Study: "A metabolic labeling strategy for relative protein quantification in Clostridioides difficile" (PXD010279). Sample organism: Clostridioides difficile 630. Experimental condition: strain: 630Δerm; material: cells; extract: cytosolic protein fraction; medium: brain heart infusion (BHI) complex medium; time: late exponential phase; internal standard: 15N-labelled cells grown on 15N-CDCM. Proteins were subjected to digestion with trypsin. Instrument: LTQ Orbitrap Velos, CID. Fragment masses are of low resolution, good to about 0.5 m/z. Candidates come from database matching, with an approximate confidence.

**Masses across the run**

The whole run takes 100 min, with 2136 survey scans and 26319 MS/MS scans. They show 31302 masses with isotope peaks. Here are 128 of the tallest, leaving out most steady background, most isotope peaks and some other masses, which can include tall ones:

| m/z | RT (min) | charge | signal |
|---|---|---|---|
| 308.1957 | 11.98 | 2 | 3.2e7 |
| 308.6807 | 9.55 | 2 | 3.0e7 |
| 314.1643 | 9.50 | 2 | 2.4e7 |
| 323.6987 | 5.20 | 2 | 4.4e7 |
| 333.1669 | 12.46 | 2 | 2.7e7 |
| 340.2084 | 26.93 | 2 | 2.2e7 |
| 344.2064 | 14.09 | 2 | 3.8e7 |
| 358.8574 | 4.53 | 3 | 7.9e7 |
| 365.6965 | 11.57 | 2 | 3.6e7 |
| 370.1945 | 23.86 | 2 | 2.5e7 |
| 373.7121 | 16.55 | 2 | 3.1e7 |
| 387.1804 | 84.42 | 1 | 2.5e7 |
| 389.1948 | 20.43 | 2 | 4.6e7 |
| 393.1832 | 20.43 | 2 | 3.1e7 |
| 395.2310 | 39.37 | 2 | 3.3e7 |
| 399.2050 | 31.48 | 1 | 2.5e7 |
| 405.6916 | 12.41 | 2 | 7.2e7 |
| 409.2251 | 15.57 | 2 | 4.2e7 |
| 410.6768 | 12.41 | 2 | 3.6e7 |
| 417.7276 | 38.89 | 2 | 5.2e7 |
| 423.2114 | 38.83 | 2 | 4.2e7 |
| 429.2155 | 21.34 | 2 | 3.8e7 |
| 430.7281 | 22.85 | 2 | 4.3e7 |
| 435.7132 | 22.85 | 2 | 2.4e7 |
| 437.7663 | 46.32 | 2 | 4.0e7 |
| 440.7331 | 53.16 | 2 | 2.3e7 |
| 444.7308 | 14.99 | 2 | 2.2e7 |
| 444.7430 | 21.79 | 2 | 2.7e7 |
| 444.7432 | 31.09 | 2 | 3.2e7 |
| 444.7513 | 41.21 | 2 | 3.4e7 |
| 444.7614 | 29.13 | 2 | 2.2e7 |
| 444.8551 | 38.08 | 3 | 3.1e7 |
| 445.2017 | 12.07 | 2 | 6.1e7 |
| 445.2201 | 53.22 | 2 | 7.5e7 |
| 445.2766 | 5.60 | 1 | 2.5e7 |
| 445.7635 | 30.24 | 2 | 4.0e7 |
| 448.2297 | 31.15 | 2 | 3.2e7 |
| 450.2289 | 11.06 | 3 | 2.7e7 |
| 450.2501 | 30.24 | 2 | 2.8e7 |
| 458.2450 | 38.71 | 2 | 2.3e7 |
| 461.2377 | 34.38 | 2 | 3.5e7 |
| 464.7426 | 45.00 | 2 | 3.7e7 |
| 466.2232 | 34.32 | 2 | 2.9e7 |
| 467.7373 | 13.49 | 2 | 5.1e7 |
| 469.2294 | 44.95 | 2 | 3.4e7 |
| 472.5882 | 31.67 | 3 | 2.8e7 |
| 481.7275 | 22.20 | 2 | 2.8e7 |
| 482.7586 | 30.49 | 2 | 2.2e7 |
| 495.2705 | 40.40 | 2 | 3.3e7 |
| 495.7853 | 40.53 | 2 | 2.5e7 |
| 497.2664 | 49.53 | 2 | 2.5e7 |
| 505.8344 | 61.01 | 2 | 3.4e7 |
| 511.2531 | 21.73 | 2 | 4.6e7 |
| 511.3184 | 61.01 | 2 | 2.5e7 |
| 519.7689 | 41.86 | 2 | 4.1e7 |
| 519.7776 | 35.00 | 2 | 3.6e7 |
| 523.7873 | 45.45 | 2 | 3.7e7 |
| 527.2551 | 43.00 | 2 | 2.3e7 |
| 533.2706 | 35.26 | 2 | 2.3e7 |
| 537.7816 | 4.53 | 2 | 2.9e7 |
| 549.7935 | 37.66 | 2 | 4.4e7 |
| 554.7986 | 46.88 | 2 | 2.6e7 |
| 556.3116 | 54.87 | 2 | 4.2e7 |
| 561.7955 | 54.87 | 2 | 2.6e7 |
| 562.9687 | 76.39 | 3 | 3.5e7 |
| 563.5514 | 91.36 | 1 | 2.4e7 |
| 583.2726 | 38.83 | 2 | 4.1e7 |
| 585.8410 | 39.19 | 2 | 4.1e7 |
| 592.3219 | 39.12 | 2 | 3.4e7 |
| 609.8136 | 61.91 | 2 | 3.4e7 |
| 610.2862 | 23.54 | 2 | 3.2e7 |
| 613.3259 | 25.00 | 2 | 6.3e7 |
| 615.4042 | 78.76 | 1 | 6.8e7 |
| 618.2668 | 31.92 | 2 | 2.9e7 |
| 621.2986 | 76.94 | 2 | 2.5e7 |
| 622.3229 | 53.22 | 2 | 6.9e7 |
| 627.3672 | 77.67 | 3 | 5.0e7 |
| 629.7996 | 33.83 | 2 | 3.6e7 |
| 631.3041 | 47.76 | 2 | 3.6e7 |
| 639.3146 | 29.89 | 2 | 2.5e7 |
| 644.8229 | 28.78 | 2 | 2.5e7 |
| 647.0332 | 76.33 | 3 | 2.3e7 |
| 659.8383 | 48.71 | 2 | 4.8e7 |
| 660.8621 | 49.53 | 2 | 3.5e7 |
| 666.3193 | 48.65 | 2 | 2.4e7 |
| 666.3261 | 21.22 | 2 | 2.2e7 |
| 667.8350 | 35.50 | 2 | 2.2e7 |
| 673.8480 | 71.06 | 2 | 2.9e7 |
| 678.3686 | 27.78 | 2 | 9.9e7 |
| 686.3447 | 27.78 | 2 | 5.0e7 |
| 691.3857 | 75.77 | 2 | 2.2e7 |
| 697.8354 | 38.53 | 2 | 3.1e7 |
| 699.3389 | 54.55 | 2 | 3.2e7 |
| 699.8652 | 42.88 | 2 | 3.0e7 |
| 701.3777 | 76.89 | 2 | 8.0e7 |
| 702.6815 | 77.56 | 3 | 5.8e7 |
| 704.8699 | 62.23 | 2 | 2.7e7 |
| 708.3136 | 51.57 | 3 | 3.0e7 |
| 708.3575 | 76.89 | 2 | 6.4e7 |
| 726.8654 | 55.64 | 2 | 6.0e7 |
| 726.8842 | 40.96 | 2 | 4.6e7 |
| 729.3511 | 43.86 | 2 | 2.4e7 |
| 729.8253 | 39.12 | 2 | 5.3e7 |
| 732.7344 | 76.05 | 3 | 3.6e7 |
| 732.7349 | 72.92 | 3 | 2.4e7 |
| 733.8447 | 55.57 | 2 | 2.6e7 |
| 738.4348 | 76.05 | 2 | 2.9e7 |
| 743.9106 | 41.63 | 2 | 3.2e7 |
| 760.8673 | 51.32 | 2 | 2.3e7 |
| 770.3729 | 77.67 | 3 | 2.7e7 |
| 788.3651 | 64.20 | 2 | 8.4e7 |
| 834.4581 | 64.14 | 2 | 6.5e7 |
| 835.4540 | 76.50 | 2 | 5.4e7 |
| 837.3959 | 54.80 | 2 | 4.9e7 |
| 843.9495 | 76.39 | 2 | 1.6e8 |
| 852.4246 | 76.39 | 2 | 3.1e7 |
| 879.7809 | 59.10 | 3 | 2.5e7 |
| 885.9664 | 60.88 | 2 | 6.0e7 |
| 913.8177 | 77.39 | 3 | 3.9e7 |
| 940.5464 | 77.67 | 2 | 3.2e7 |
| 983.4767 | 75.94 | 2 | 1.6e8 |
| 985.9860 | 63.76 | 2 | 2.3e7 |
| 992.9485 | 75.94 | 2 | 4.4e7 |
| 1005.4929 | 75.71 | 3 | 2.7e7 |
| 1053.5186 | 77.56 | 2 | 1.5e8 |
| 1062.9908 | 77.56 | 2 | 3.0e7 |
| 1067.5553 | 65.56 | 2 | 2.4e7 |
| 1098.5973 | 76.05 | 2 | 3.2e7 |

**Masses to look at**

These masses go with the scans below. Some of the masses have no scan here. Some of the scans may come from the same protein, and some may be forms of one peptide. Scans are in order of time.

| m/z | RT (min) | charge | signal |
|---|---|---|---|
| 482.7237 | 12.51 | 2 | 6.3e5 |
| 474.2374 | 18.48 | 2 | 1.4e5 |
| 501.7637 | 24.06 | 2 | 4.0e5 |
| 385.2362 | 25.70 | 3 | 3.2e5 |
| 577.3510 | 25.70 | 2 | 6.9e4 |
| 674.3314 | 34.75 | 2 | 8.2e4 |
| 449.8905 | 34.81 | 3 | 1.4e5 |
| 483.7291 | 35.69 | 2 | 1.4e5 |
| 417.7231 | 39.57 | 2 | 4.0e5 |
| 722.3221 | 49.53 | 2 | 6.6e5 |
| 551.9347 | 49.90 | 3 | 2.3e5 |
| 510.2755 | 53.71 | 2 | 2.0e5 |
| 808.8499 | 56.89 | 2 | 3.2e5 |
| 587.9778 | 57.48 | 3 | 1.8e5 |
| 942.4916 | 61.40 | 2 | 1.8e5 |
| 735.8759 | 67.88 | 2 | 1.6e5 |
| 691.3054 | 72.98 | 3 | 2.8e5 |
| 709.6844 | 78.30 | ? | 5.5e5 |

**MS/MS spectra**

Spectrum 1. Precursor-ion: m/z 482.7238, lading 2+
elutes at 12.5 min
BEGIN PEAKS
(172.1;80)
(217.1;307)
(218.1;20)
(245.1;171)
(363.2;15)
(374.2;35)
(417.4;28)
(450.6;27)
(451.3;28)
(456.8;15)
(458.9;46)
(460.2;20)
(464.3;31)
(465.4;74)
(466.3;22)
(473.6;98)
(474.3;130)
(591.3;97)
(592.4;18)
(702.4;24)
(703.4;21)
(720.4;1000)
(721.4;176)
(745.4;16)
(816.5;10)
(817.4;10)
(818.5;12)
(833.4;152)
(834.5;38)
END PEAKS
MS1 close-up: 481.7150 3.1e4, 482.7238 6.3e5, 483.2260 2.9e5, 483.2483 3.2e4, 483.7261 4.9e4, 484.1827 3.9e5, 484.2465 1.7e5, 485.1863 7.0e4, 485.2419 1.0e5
What each peak is: {"363.2": "y3", "591.3": "y5", "720.4": "y6", "833.4": "y7", "417.4": "y7++", "245.1": "b2", "374.2": "b3", "818.5": "b7", "702.4": "y6-H2O", "816.5": "y7-NH3", "217.1": "a2", "473.6": "parent-H2O++", "592.4": "y5 M+1", "721.4": "y6 M+1", "834.5": "y7 M+1"}
Proposed peptide: MIENNSEK
Estimated probability: 0.99
Other candidates: -

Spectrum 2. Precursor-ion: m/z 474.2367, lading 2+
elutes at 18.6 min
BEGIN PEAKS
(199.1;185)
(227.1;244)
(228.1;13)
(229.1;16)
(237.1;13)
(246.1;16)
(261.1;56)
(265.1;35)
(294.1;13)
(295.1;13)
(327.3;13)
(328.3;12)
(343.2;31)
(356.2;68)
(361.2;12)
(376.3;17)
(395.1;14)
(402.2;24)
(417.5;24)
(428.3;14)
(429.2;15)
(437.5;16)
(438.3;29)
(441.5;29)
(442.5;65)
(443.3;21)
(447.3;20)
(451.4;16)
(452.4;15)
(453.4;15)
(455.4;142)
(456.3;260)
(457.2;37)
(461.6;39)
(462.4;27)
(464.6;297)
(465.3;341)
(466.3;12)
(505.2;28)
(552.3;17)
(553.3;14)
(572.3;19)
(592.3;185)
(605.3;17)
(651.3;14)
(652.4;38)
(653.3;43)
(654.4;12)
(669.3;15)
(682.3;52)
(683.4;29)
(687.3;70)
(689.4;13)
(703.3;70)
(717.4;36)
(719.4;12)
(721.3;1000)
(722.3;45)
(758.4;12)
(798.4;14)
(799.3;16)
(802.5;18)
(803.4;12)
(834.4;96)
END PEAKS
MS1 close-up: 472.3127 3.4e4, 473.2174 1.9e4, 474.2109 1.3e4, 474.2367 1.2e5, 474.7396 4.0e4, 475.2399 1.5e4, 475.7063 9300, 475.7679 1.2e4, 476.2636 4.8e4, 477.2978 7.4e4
What each peak is: {"261.1": "y2", "505.2": "y4", "592.3": "y5", "721.3": "y6", "834.4": "y7", "227.1": "b2", "356.2": "b3", "443.3": "b4", "687.3": "b6", "703.3": "y6-H2O", "199.1": "a2", "465.3": "parent-H2O++", "722.3": "y6 M+1"}
Proposed peptide: ILESEDNK
Estimated probability: 0.99
Other candidates: -

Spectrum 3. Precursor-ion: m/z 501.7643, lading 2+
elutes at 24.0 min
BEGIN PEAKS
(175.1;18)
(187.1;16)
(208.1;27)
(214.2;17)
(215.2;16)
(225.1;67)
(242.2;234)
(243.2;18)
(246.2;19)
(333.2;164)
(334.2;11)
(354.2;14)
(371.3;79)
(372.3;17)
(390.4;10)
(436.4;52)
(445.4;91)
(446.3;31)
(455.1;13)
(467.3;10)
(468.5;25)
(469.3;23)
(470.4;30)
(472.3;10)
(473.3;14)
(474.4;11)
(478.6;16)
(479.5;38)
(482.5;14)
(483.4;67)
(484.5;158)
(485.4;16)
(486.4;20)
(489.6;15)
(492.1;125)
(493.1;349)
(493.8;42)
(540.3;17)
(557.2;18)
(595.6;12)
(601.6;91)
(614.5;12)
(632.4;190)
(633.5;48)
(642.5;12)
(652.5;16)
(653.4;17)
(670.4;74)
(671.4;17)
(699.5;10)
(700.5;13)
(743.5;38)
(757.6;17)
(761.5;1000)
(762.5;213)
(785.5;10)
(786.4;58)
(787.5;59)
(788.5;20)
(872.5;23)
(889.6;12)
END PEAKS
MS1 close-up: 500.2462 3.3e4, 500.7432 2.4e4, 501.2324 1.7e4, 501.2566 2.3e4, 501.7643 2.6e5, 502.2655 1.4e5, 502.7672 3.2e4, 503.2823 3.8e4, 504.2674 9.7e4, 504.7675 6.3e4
What each peak is: {"333.2": "y3", "632.4": "y6", "761.5": "y7", "445.4": "y8++", "242.2": "b2", "371.3": "b3", "670.4": "b6", "743.5": "y7-H2O", "872.5": "y8-NH3", "436.4": "y8-H2O++", "225.1": "b2-NH3", "483.4": "b4-NH3", "493.1": "parent-H2O++", "372.3": "b3 M+1", "633.5": "y6 M+1", "671.4": "b6 M+1", "762.5": "y7 M+1"}
Proposed peptide: LQEEGISAR
Estimated probability: 0.99
Other candidates: -

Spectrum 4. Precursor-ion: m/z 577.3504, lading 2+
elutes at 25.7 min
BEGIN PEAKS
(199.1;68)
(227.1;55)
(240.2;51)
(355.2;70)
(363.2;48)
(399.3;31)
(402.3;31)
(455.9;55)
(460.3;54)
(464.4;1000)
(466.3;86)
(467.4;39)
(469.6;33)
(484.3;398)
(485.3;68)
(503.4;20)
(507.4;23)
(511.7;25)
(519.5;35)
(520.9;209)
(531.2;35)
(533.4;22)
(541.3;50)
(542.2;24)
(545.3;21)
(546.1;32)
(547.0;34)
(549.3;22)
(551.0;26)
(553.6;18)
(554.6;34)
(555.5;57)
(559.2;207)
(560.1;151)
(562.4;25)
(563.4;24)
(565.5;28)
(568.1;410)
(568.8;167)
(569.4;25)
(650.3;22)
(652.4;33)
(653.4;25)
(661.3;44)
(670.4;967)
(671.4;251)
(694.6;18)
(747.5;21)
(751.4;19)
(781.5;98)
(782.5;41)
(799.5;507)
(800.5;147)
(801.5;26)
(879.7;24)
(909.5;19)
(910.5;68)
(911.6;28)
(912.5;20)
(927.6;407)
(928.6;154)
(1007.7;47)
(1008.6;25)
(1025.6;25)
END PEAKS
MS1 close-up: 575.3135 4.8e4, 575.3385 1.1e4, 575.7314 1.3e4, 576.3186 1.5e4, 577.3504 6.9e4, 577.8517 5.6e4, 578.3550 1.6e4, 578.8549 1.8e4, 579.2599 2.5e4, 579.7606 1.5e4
What each peak is: {"460.3": "y5", "670.4": "y7", "799.5": "y8", "927.6": "y9", "464.4": "y9++", "520.9": "y10++", "227.1": "b2", "355.2": "b3", "484.3": "b4", "694.6": "b6", "751.4": "b7", "879.7": "b9", "1007.7": "b10", "652.4": "y7-H2O", "781.5": "y8-H2O", "909.5": "y9-H2O", "910.5": "y9-NH3", "466.3": "b4-H2O", "199.1": "a2", "568.1": "parent-H2O++", "485.3": "b4 M+1", "671.4": "y7 M+1", "800.5": "y8 M+1", "911.6": "y9-NH3 M+1", "928.6": "y9 M+1", "1008.6": "b10 M+1"}
Proposed peptide: IIKEPLGGAQK
Estimated probability: 0.99
Other candidates: -

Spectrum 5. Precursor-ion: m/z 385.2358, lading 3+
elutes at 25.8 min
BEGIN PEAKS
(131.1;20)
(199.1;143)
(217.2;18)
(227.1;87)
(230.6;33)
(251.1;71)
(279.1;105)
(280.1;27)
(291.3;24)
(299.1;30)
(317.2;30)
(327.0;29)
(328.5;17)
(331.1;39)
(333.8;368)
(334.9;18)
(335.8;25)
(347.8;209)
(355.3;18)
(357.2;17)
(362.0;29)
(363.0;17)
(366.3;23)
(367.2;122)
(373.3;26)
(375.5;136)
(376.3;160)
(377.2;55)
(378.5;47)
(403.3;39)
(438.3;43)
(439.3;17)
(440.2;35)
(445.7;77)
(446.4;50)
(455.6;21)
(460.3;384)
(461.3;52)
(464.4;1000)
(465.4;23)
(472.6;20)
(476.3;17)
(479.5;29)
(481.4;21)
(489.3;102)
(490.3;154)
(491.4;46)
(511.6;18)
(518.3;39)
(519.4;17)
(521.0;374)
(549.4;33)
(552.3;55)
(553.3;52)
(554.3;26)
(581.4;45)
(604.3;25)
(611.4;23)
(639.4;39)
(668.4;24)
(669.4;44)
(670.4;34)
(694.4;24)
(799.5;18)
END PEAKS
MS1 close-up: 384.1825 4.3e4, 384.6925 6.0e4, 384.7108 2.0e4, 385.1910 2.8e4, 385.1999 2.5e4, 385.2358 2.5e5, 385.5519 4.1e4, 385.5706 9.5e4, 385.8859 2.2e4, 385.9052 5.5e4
The same neutral mass as scan 4, in a different charge state and at about the same time. The peaks in common include that scan's b2, b6, y5, y9++ and y10++.
What each peak is: {"403.3": "y4", "460.3": "y5", "335.8": "y7++", "464.4": "y9++", "521.0": "y10++", "227.1": "b2", "581.4": "b5", "291.3": "b5++", "694.4": "b6", "376.3": "b7++", "440.2": "b9++", "367.2": "b7-H2O++", "199.1": "a2", "347.8": "b6++ or y10+++", "461.3": "y5 M+1"}
Proposed peptide: IIKEPLGGAQK
Estimated probability: 0.99
Other candidates: -

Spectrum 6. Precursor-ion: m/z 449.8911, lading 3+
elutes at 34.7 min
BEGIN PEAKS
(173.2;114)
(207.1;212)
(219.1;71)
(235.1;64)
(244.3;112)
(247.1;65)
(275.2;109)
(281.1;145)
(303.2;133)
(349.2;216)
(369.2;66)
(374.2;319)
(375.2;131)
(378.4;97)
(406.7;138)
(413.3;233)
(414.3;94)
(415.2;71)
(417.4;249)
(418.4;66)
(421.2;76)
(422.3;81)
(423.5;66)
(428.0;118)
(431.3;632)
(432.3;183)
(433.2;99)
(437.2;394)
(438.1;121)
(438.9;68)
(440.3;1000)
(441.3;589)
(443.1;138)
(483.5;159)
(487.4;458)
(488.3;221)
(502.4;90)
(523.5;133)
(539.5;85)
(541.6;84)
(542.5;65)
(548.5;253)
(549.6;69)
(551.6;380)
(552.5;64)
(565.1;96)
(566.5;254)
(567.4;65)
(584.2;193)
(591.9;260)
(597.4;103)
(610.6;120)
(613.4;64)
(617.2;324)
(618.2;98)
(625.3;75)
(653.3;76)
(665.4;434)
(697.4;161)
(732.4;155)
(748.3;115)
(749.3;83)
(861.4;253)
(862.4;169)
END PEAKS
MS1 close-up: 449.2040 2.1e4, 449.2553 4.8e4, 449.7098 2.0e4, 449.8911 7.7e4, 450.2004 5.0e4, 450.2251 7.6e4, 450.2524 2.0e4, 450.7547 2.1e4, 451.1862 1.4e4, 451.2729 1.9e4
What each peak is: {"303.2": "y2", "374.2": "y3", "487.4": "y4", "551.6": "y9++", "617.2": "y10++", "247.1": "b2", "748.3": "b6", "861.4": "b7", "431.3": "b7++", "523.5": "b9++", "422.3": "b7-H2O++", "219.1": "a2", "862.4": "b7 M+1"}
Proposed peptide: DMDKEEIIAQR
Estimated probability: 0.99
Other candidates: -

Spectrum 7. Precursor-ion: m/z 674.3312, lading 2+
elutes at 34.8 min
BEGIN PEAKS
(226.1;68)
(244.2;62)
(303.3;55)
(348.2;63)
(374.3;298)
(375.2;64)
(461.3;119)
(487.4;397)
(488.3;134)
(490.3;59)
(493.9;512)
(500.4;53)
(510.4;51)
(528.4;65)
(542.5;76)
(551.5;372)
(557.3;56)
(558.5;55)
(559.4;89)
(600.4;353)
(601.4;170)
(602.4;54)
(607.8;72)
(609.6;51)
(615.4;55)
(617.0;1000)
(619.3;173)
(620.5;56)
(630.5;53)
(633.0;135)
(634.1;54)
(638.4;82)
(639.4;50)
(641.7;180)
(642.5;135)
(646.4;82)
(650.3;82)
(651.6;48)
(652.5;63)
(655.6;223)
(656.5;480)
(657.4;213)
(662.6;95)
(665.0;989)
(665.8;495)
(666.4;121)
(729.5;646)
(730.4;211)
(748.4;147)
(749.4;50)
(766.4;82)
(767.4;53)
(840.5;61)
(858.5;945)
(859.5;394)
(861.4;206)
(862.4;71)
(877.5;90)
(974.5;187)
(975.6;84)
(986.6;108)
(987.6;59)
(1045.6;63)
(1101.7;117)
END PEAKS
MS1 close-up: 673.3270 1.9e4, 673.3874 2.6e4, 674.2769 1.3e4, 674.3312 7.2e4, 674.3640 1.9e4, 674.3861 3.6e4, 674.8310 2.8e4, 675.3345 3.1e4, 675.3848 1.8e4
Same neutral mass as scan 6, in a different charge state and at about the same time. Recurring here: scan 6's b6, b7, y2, y3, y4, y9++ and y10++.
What each peak is: {"303.3": "y2", "374.3": "y3", "487.4": "y4", "600.4": "y5", "729.5": "y6", "858.5": "y7", "986.6": "y8", "493.9": "y8++", "1101.7": "y9", "551.5": "y9++", "617.0": "y10++", "490.3": "b4", "619.3": "b5", "748.4": "b6", "861.4": "b7", "974.5": "b8", "1045.6": "b9", "840.5": "y7-H2O", "665.0": "parent-H2O++", "375.2": "y3 M+1", "488.3": "y4 M+1", "601.4": "y5 M+1", "620.5": "b5 M+1", "730.4": "y6 M+1", "749.4": "b6 M+1", "859.5": "y7 M+1", "862.4": "b7 M+1", "975.6": "b8 M+1", "987.6": "y8 M+1"}
Proposed peptide: DMDKEEIIAQR
Estimated probability: 0.99
Other candidates: -

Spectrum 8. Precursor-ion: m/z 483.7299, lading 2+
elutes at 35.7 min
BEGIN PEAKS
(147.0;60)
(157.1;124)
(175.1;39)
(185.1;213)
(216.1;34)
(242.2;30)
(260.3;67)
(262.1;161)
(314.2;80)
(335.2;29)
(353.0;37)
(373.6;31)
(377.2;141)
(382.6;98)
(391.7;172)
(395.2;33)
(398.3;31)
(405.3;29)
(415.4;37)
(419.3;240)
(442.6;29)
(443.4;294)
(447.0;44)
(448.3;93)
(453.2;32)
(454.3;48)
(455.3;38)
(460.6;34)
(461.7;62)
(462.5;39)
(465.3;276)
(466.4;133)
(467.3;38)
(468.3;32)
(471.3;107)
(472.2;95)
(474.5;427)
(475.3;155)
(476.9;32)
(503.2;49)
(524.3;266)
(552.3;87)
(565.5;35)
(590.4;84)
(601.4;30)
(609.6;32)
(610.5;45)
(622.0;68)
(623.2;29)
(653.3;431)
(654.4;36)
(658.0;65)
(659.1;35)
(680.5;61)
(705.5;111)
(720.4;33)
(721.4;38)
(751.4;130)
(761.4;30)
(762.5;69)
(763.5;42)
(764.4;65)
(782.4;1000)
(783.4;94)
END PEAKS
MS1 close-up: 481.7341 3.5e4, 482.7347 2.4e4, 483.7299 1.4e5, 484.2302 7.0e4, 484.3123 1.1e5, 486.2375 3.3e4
What each peak is: {"175.1": "y1", "262.1": "y2", "377.2": "y3", "524.3": "y4", "653.3": "y5", "782.4": "y6", "391.7": "y6++", "448.3": "y7++", "185.1": "b2", "314.2": "b3", "590.4": "b5", "705.5": "b6", "157.1": "y1-H2O or a2", "474.5": "parent-H2O++", "654.4": "y5 M+1", "783.4": "y6 M+1"}
Proposed peptide: ALEEFDSR
Estimated probability: 0.99
Other candidates: -

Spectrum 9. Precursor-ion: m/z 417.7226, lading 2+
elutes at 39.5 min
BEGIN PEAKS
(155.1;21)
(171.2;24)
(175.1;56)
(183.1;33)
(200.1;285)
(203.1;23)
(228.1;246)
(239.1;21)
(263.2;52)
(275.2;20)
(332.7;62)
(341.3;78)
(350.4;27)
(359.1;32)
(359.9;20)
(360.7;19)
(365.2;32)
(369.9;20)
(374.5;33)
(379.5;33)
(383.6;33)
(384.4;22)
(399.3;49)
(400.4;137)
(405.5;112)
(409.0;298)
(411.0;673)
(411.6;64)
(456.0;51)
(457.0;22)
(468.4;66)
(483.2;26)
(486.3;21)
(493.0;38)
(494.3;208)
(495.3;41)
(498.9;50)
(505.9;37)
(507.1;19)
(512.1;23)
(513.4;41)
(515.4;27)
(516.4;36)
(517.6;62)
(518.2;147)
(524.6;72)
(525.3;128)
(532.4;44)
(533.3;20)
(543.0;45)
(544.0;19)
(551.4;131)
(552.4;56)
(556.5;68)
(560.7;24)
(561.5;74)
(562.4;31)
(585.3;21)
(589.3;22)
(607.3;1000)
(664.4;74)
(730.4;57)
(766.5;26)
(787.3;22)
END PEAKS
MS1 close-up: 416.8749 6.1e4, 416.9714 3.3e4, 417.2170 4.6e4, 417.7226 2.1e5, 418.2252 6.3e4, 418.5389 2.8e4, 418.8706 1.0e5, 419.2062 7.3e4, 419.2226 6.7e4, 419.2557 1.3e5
What each peak is: {"365.2": "y3", "494.3": "y4", "607.3": "y5", "228.1": "b2", "341.3": "b3", "589.3": "y5-H2O", "200.1": "a2", "409.0": "parent-H2O++", "495.3": "y4 M+1"}
Proposed peptide: NLLEMSK
Estimated probability: 0.98
Other candidates: -

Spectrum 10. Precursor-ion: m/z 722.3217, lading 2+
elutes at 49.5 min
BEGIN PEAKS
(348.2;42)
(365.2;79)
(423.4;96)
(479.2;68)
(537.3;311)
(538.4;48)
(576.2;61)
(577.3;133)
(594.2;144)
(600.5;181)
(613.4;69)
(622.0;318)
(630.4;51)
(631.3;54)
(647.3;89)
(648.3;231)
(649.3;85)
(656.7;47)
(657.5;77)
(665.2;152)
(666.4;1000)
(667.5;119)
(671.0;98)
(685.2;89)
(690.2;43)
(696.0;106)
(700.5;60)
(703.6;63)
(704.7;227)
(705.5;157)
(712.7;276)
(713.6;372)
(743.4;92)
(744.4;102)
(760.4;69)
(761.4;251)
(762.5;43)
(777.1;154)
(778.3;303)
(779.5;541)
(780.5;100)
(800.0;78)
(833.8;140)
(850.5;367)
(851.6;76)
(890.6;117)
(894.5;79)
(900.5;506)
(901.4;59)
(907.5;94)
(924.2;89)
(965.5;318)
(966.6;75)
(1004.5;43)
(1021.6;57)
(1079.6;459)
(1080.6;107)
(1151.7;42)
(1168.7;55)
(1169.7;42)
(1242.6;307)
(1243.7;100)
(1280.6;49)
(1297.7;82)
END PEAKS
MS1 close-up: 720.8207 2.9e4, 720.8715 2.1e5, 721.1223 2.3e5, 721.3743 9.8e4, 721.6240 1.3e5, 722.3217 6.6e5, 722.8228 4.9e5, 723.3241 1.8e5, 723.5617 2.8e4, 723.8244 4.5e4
What each peak is: {"423.4": "y3", "537.3": "y4", "666.4": "y5", "779.5": "y6", "850.5": "y7", "965.5": "y8", "1079.6": "y9", "1242.6": "y10", "622.0": "y10++", "365.2": "b3", "479.2": "b4", "594.2": "b5", "665.2": "b6", "778.3": "b7", "907.5": "b8", "1168.7": "b10", "1297.7": "b11", "348.2": "b3-NH3", "576.2": "b5-H2O", "577.3": "b5-NH3", "647.3": "b6-H2O", "760.4": "b7-H2O", "1004.5": "b9-NH3", "1151.7": "b10-NH3", "1280.6": "b11-NH3", "648.3": "b6-NH3 or y5-H2O", "761.4": "y6-H2O or b7-NH3", "713.6": "parent-H2O++", "538.4": "y4 M+1", "667.5": "y5 M+1", "780.5": "y6 M+1", "851.6": "y7 M+1", "966.6": "y8 M+1", "1080.6": "y9 M+1", "1169.7": "b10 M+1", "1243.7": "y10 M+1"}
Proposed peptide: SNYNDAIENFEK
Estimated probability: 0.99
Other candidates: -

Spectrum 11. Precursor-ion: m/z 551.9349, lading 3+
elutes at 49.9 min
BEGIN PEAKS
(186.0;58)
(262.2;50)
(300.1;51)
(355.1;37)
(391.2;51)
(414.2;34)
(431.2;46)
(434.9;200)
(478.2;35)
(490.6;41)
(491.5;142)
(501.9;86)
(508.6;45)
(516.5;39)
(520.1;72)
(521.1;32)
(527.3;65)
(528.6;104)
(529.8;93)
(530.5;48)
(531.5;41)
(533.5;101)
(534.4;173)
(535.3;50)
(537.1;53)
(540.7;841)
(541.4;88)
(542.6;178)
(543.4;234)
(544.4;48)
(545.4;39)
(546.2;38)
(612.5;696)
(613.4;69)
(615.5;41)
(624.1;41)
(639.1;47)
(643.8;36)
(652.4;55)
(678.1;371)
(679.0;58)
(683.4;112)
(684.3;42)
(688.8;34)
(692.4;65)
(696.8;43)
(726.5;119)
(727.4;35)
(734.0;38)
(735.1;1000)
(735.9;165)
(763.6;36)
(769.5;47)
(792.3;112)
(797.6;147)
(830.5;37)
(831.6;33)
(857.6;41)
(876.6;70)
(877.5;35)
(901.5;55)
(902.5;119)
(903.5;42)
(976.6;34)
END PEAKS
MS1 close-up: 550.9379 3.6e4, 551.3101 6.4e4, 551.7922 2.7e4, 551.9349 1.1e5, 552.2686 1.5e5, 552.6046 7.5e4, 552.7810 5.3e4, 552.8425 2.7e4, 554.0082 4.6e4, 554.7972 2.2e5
What each peak is: {"262.2": "y2", "391.2": "y3", "683.4": "y5", "434.9": "y7++", "491.5": "y8++", "612.5": "y10++", "678.1": "y11++", "735.1": "y12++", "792.3": "y13++", "528.6": "y13+++", "186.0": "b2", "300.1": "b3", "431.2": "b4", "696.8": "b12++", "684.3": "y5 M+1"}
Proposed peptide: ANNMLEIGKYEESR
Estimated probability: 0.99
Other candidates: -

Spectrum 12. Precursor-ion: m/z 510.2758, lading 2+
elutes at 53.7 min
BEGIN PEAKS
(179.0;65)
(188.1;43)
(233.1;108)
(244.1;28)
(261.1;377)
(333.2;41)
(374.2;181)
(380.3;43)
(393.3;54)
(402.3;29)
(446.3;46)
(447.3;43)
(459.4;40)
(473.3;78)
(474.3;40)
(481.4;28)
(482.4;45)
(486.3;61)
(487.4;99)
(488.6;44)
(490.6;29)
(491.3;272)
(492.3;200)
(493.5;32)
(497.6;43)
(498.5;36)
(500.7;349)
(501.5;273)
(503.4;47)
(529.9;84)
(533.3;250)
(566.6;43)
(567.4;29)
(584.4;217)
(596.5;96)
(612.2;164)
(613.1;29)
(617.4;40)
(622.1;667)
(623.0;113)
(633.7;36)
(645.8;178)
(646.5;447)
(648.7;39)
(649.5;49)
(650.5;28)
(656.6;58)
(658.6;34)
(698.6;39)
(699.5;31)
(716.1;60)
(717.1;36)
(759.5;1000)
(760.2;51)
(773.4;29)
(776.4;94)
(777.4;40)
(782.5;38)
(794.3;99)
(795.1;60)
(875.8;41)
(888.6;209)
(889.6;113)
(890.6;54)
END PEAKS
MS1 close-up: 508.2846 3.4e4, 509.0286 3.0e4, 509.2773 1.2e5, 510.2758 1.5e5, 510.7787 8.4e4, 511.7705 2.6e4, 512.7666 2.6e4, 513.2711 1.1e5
What each peak is: {"333.2": "y3", "446.3": "y4", "533.3": "y5", "646.5": "y6", "759.5": "y7", "380.3": "y7++", "888.6": "y8", "261.1": "b2", "374.2": "b3", "487.4": "b4", "233.1": "a2", "488.6": "b4 M+1", "889.6": "y8 M+1"}
Proposed peptide: MEILSLGEK
Estimated probability: 0.99
Other candidates: -

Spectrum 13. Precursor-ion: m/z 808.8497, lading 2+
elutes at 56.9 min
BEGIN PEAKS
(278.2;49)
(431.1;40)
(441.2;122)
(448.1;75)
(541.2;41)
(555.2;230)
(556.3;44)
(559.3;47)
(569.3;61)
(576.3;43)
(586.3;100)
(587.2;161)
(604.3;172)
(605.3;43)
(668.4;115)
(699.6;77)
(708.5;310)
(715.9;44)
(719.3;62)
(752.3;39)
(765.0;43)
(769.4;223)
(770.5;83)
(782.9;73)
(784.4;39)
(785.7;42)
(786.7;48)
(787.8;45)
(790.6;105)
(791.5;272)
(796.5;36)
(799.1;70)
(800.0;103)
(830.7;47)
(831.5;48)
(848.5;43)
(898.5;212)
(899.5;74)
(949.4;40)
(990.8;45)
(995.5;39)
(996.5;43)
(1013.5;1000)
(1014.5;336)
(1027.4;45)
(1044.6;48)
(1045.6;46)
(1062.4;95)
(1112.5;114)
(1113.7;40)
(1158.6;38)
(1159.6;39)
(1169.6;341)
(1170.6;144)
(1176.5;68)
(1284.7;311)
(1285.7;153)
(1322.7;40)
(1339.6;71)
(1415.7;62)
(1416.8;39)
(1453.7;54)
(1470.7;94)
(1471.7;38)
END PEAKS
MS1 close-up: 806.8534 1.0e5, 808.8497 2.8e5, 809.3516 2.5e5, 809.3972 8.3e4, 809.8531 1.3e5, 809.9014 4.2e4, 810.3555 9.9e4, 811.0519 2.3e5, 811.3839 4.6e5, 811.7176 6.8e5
What each peak is: {"278.2": "y2", "441.2": "y3", "555.2": "y4", "668.4": "y5", "769.4": "y6", "898.5": "y7", "1013.5": "y8", "1112.5": "y9", "1169.6": "y10", "1284.7": "y11", "1415.7": "y12", "708.5": "y12++", "448.1": "b4", "604.3": "b6", "719.3": "b7", "848.5": "b8", "949.4": "b9", "1062.4": "b10", "1176.5": "b11", "1339.6": "b12", "1470.7": "b13", "995.5": "y8-H2O", "996.5": "y8-NH3", "431.1": "b4-NH3", "586.3": "b6-H2O", "587.2": "b6-NH3", "1044.6": "b10-H2O", "1158.6": "b11-H2O", "1159.6": "b11-NH3", "1453.7": "b13-NH3", "576.3": "a6", "800.0": "parent-H2O++", "556.3": "y4 M+1", "605.3": "b6 M+1", "770.5": "y6 M+1", "899.5": "y7 M+1", "1014.5": "y8 M+1", "1113.7": "y9 M+1", "1170.6": "y10 M+1", "1285.7": "y11 M+1", "1416.8": "y12 M+1", "1471.7": "b13 M+1"}
Proposed peptide: SNMDGVDETLNYMK
Estimated probability: 0.99
Other candidates: -

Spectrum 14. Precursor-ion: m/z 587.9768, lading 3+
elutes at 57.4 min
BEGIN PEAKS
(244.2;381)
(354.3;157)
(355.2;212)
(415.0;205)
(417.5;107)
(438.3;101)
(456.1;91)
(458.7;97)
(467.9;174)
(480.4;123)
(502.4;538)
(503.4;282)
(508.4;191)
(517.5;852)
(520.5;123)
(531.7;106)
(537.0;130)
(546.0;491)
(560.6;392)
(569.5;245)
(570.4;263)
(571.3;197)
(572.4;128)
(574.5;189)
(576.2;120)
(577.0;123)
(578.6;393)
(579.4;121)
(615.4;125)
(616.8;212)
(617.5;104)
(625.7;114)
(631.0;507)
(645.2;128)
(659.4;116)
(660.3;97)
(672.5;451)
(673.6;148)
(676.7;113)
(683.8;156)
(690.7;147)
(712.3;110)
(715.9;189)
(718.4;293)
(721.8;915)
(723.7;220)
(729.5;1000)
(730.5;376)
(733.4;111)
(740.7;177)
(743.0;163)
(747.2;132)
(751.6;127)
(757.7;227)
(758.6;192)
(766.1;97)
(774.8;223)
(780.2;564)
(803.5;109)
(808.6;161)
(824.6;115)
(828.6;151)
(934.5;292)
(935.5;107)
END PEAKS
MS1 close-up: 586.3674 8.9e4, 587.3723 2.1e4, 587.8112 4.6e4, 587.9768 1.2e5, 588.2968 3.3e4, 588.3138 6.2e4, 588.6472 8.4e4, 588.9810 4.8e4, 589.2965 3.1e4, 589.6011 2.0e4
What each peak is: {"502.4": "y5", "615.4": "y6", "672.5": "y7", "729.5": "y8", "828.6": "y9", "415.0": "y9++", "480.4": "y10++", "751.6": "y15++", "803.5": "b7", "934.5": "b8", "467.9": "b8++", "517.5": "b9++", "546.0": "b10++", "574.5": "b11++", "631.0": "b12++", "659.4": "b13++", "723.7": "b14++", "780.2": "b15++", "808.6": "b16++", "673.6": "y7 M+1", "730.5": "y8 M+1", "935.5": "b8 M+1"}
Proposed peptide: LFKDDPSMVGGIGQIGK
Estimated probability: 0.99
Other candidates: -

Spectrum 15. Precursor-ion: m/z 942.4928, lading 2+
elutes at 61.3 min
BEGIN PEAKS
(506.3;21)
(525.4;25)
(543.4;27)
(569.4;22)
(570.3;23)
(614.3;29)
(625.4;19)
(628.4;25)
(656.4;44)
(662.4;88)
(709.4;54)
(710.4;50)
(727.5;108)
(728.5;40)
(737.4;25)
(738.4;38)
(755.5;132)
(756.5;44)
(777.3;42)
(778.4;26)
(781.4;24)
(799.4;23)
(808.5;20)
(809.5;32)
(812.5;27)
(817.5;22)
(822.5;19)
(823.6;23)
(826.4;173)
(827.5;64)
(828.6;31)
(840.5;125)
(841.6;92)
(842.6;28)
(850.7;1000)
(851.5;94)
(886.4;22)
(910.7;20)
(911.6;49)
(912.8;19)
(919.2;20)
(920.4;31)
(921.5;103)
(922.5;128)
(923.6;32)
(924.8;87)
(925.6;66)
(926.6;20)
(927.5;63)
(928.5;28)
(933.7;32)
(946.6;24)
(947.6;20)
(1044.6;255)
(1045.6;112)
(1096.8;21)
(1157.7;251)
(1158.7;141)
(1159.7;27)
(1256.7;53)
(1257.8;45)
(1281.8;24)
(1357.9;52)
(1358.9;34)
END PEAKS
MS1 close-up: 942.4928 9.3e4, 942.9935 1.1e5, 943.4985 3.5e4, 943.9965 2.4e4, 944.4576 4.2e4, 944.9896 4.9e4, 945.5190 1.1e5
What each peak is: {"506.3": "y4", "662.4": "y6", "777.3": "y7", "1044.6": "y10", "1157.7": "y11", "1256.7": "y12", "850.7": "y16++", "628.4": "b6", "727.5": "b7", "840.5": "b8", "927.5": "y9-H2O", "709.4": "b7-H2O", "822.5": "b8-H2O", "823.6": "b8-NH3", "921.5": "b9-H2O", "922.5": "b9-NH3", "812.5": "a8", "911.6": "a9", "728.5": "b7 M+1", "778.4": "y7 M+1", "923.6": "b9-NH3 M+1", "1045.6": "y10 M+1", "1158.7": "y11 M+1", "1257.8": "y12 M+1"}
Proposed peptide: AIPNMTVLVPADGVETEK
Estimated probability: 0.90
Other candidates: -

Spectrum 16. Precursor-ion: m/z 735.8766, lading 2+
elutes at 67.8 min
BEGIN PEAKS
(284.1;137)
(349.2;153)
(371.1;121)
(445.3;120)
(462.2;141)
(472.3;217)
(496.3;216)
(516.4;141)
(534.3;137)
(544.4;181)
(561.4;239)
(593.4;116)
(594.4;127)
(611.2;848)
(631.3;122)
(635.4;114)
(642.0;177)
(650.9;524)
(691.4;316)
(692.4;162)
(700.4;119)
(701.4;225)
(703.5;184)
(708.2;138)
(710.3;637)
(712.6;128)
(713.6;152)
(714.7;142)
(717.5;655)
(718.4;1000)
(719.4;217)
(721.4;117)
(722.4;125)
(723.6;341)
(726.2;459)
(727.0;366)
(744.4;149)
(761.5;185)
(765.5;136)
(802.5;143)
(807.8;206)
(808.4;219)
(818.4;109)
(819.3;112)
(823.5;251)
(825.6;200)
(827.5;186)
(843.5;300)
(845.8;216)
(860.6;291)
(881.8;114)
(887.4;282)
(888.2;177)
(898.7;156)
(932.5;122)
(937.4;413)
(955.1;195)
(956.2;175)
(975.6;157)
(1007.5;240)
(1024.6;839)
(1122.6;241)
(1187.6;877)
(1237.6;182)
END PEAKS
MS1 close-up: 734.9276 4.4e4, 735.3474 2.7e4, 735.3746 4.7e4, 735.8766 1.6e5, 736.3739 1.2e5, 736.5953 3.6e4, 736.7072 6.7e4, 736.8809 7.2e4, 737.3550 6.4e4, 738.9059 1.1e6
What each peak is: {"349.2": "y3", "496.3": "y4", "611.2": "y5", "710.3": "y6", "823.5": "y7", "937.4": "y8", "1024.6": "y9", "1187.6": "y10", "650.9": "y11++", "284.1": "b3", "534.3": "b5", "761.5": "b7", "860.6": "b8", "975.6": "b9", "1122.6": "b10", "1237.6": "b11", "1007.5": "y9-NH3", "516.4": "b5-H2O", "631.3": "b6-NH3", "744.4": "b7-NH3", "843.5": "b8-NH3", "594.4": "y10++ or y5-NH3"}
Proposed peptide: GLIYSNLVDFDSK
Estimated probability: 0.99
Other candidates: -

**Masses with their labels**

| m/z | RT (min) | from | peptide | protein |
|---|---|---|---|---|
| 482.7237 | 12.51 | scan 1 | MIENNSEK | accA |
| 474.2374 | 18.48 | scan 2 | ILESEDNK | Transcriptional regulator, TPR family (Q181S0) |
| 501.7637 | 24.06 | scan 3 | LQEEGISAR | tkt2 |
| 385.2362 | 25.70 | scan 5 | IIKEPLGGAQK | accA |
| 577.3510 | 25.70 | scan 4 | IIKEPLGGAQK | accA |
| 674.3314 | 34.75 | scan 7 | DMDKEEIIAQR | accA |
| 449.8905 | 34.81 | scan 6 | DMDKEEIIAQR | accA |
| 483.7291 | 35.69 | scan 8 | ALEEFDSR | deoB |
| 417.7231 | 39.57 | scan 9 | NLLEMSK | accA |
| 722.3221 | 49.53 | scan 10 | SNYNDAIENFEK | Transcriptional regulator, TPR family (Q181S0) |
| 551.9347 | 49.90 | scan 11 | ANNMLEIGKYEESR | Transcriptional regulator, TPR family (Q181S0) |
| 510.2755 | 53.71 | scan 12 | MEILSLGEK | Transcriptional regulator, TPR family (Q181S0) |
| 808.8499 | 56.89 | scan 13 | SNMDGVDETLNYMK | deoB |
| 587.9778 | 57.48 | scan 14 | LFKDDPSMVGGIGQIGK | accA |
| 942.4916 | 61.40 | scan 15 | AIPNMTVLVPADGVETEK | tkt2 |
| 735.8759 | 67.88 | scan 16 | GLIYSNLVDFDSK | deoB |
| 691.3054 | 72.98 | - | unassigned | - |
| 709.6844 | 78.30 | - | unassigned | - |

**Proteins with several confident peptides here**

- Scans 1, 4, 5, 6, 7, 9 and 14: 5 peptides of Acetyl-coenzyme A carboxylase carboxyl transferase subunit alpha (accA, Q187P7). These scans cover residues 1-8, 88-104, 178-184, 261-271 and 293-303 of its 314 residues.
- Scans 2, 10, 11 and 12: 4 peptides of Transcriptional regulator, TPR family (CD630_36680, Q181S0). These scans cover residues 1-9, 129-140, 243-256 and 265-272 of its 430 residues.
- Scans 3 and 15: 2 peptides of Transketolase, pyridine binding subunit (tkt2, Q180V8). These scans cover residues 129-146 and 210-218 of its 313 residues.
- Scans 8, 13 and 16: 3 peptides of Phosphopentomutase (deoB, Q18B86). These scans cover residues 256-269, 274-286 and 299-306 of its 390 residues.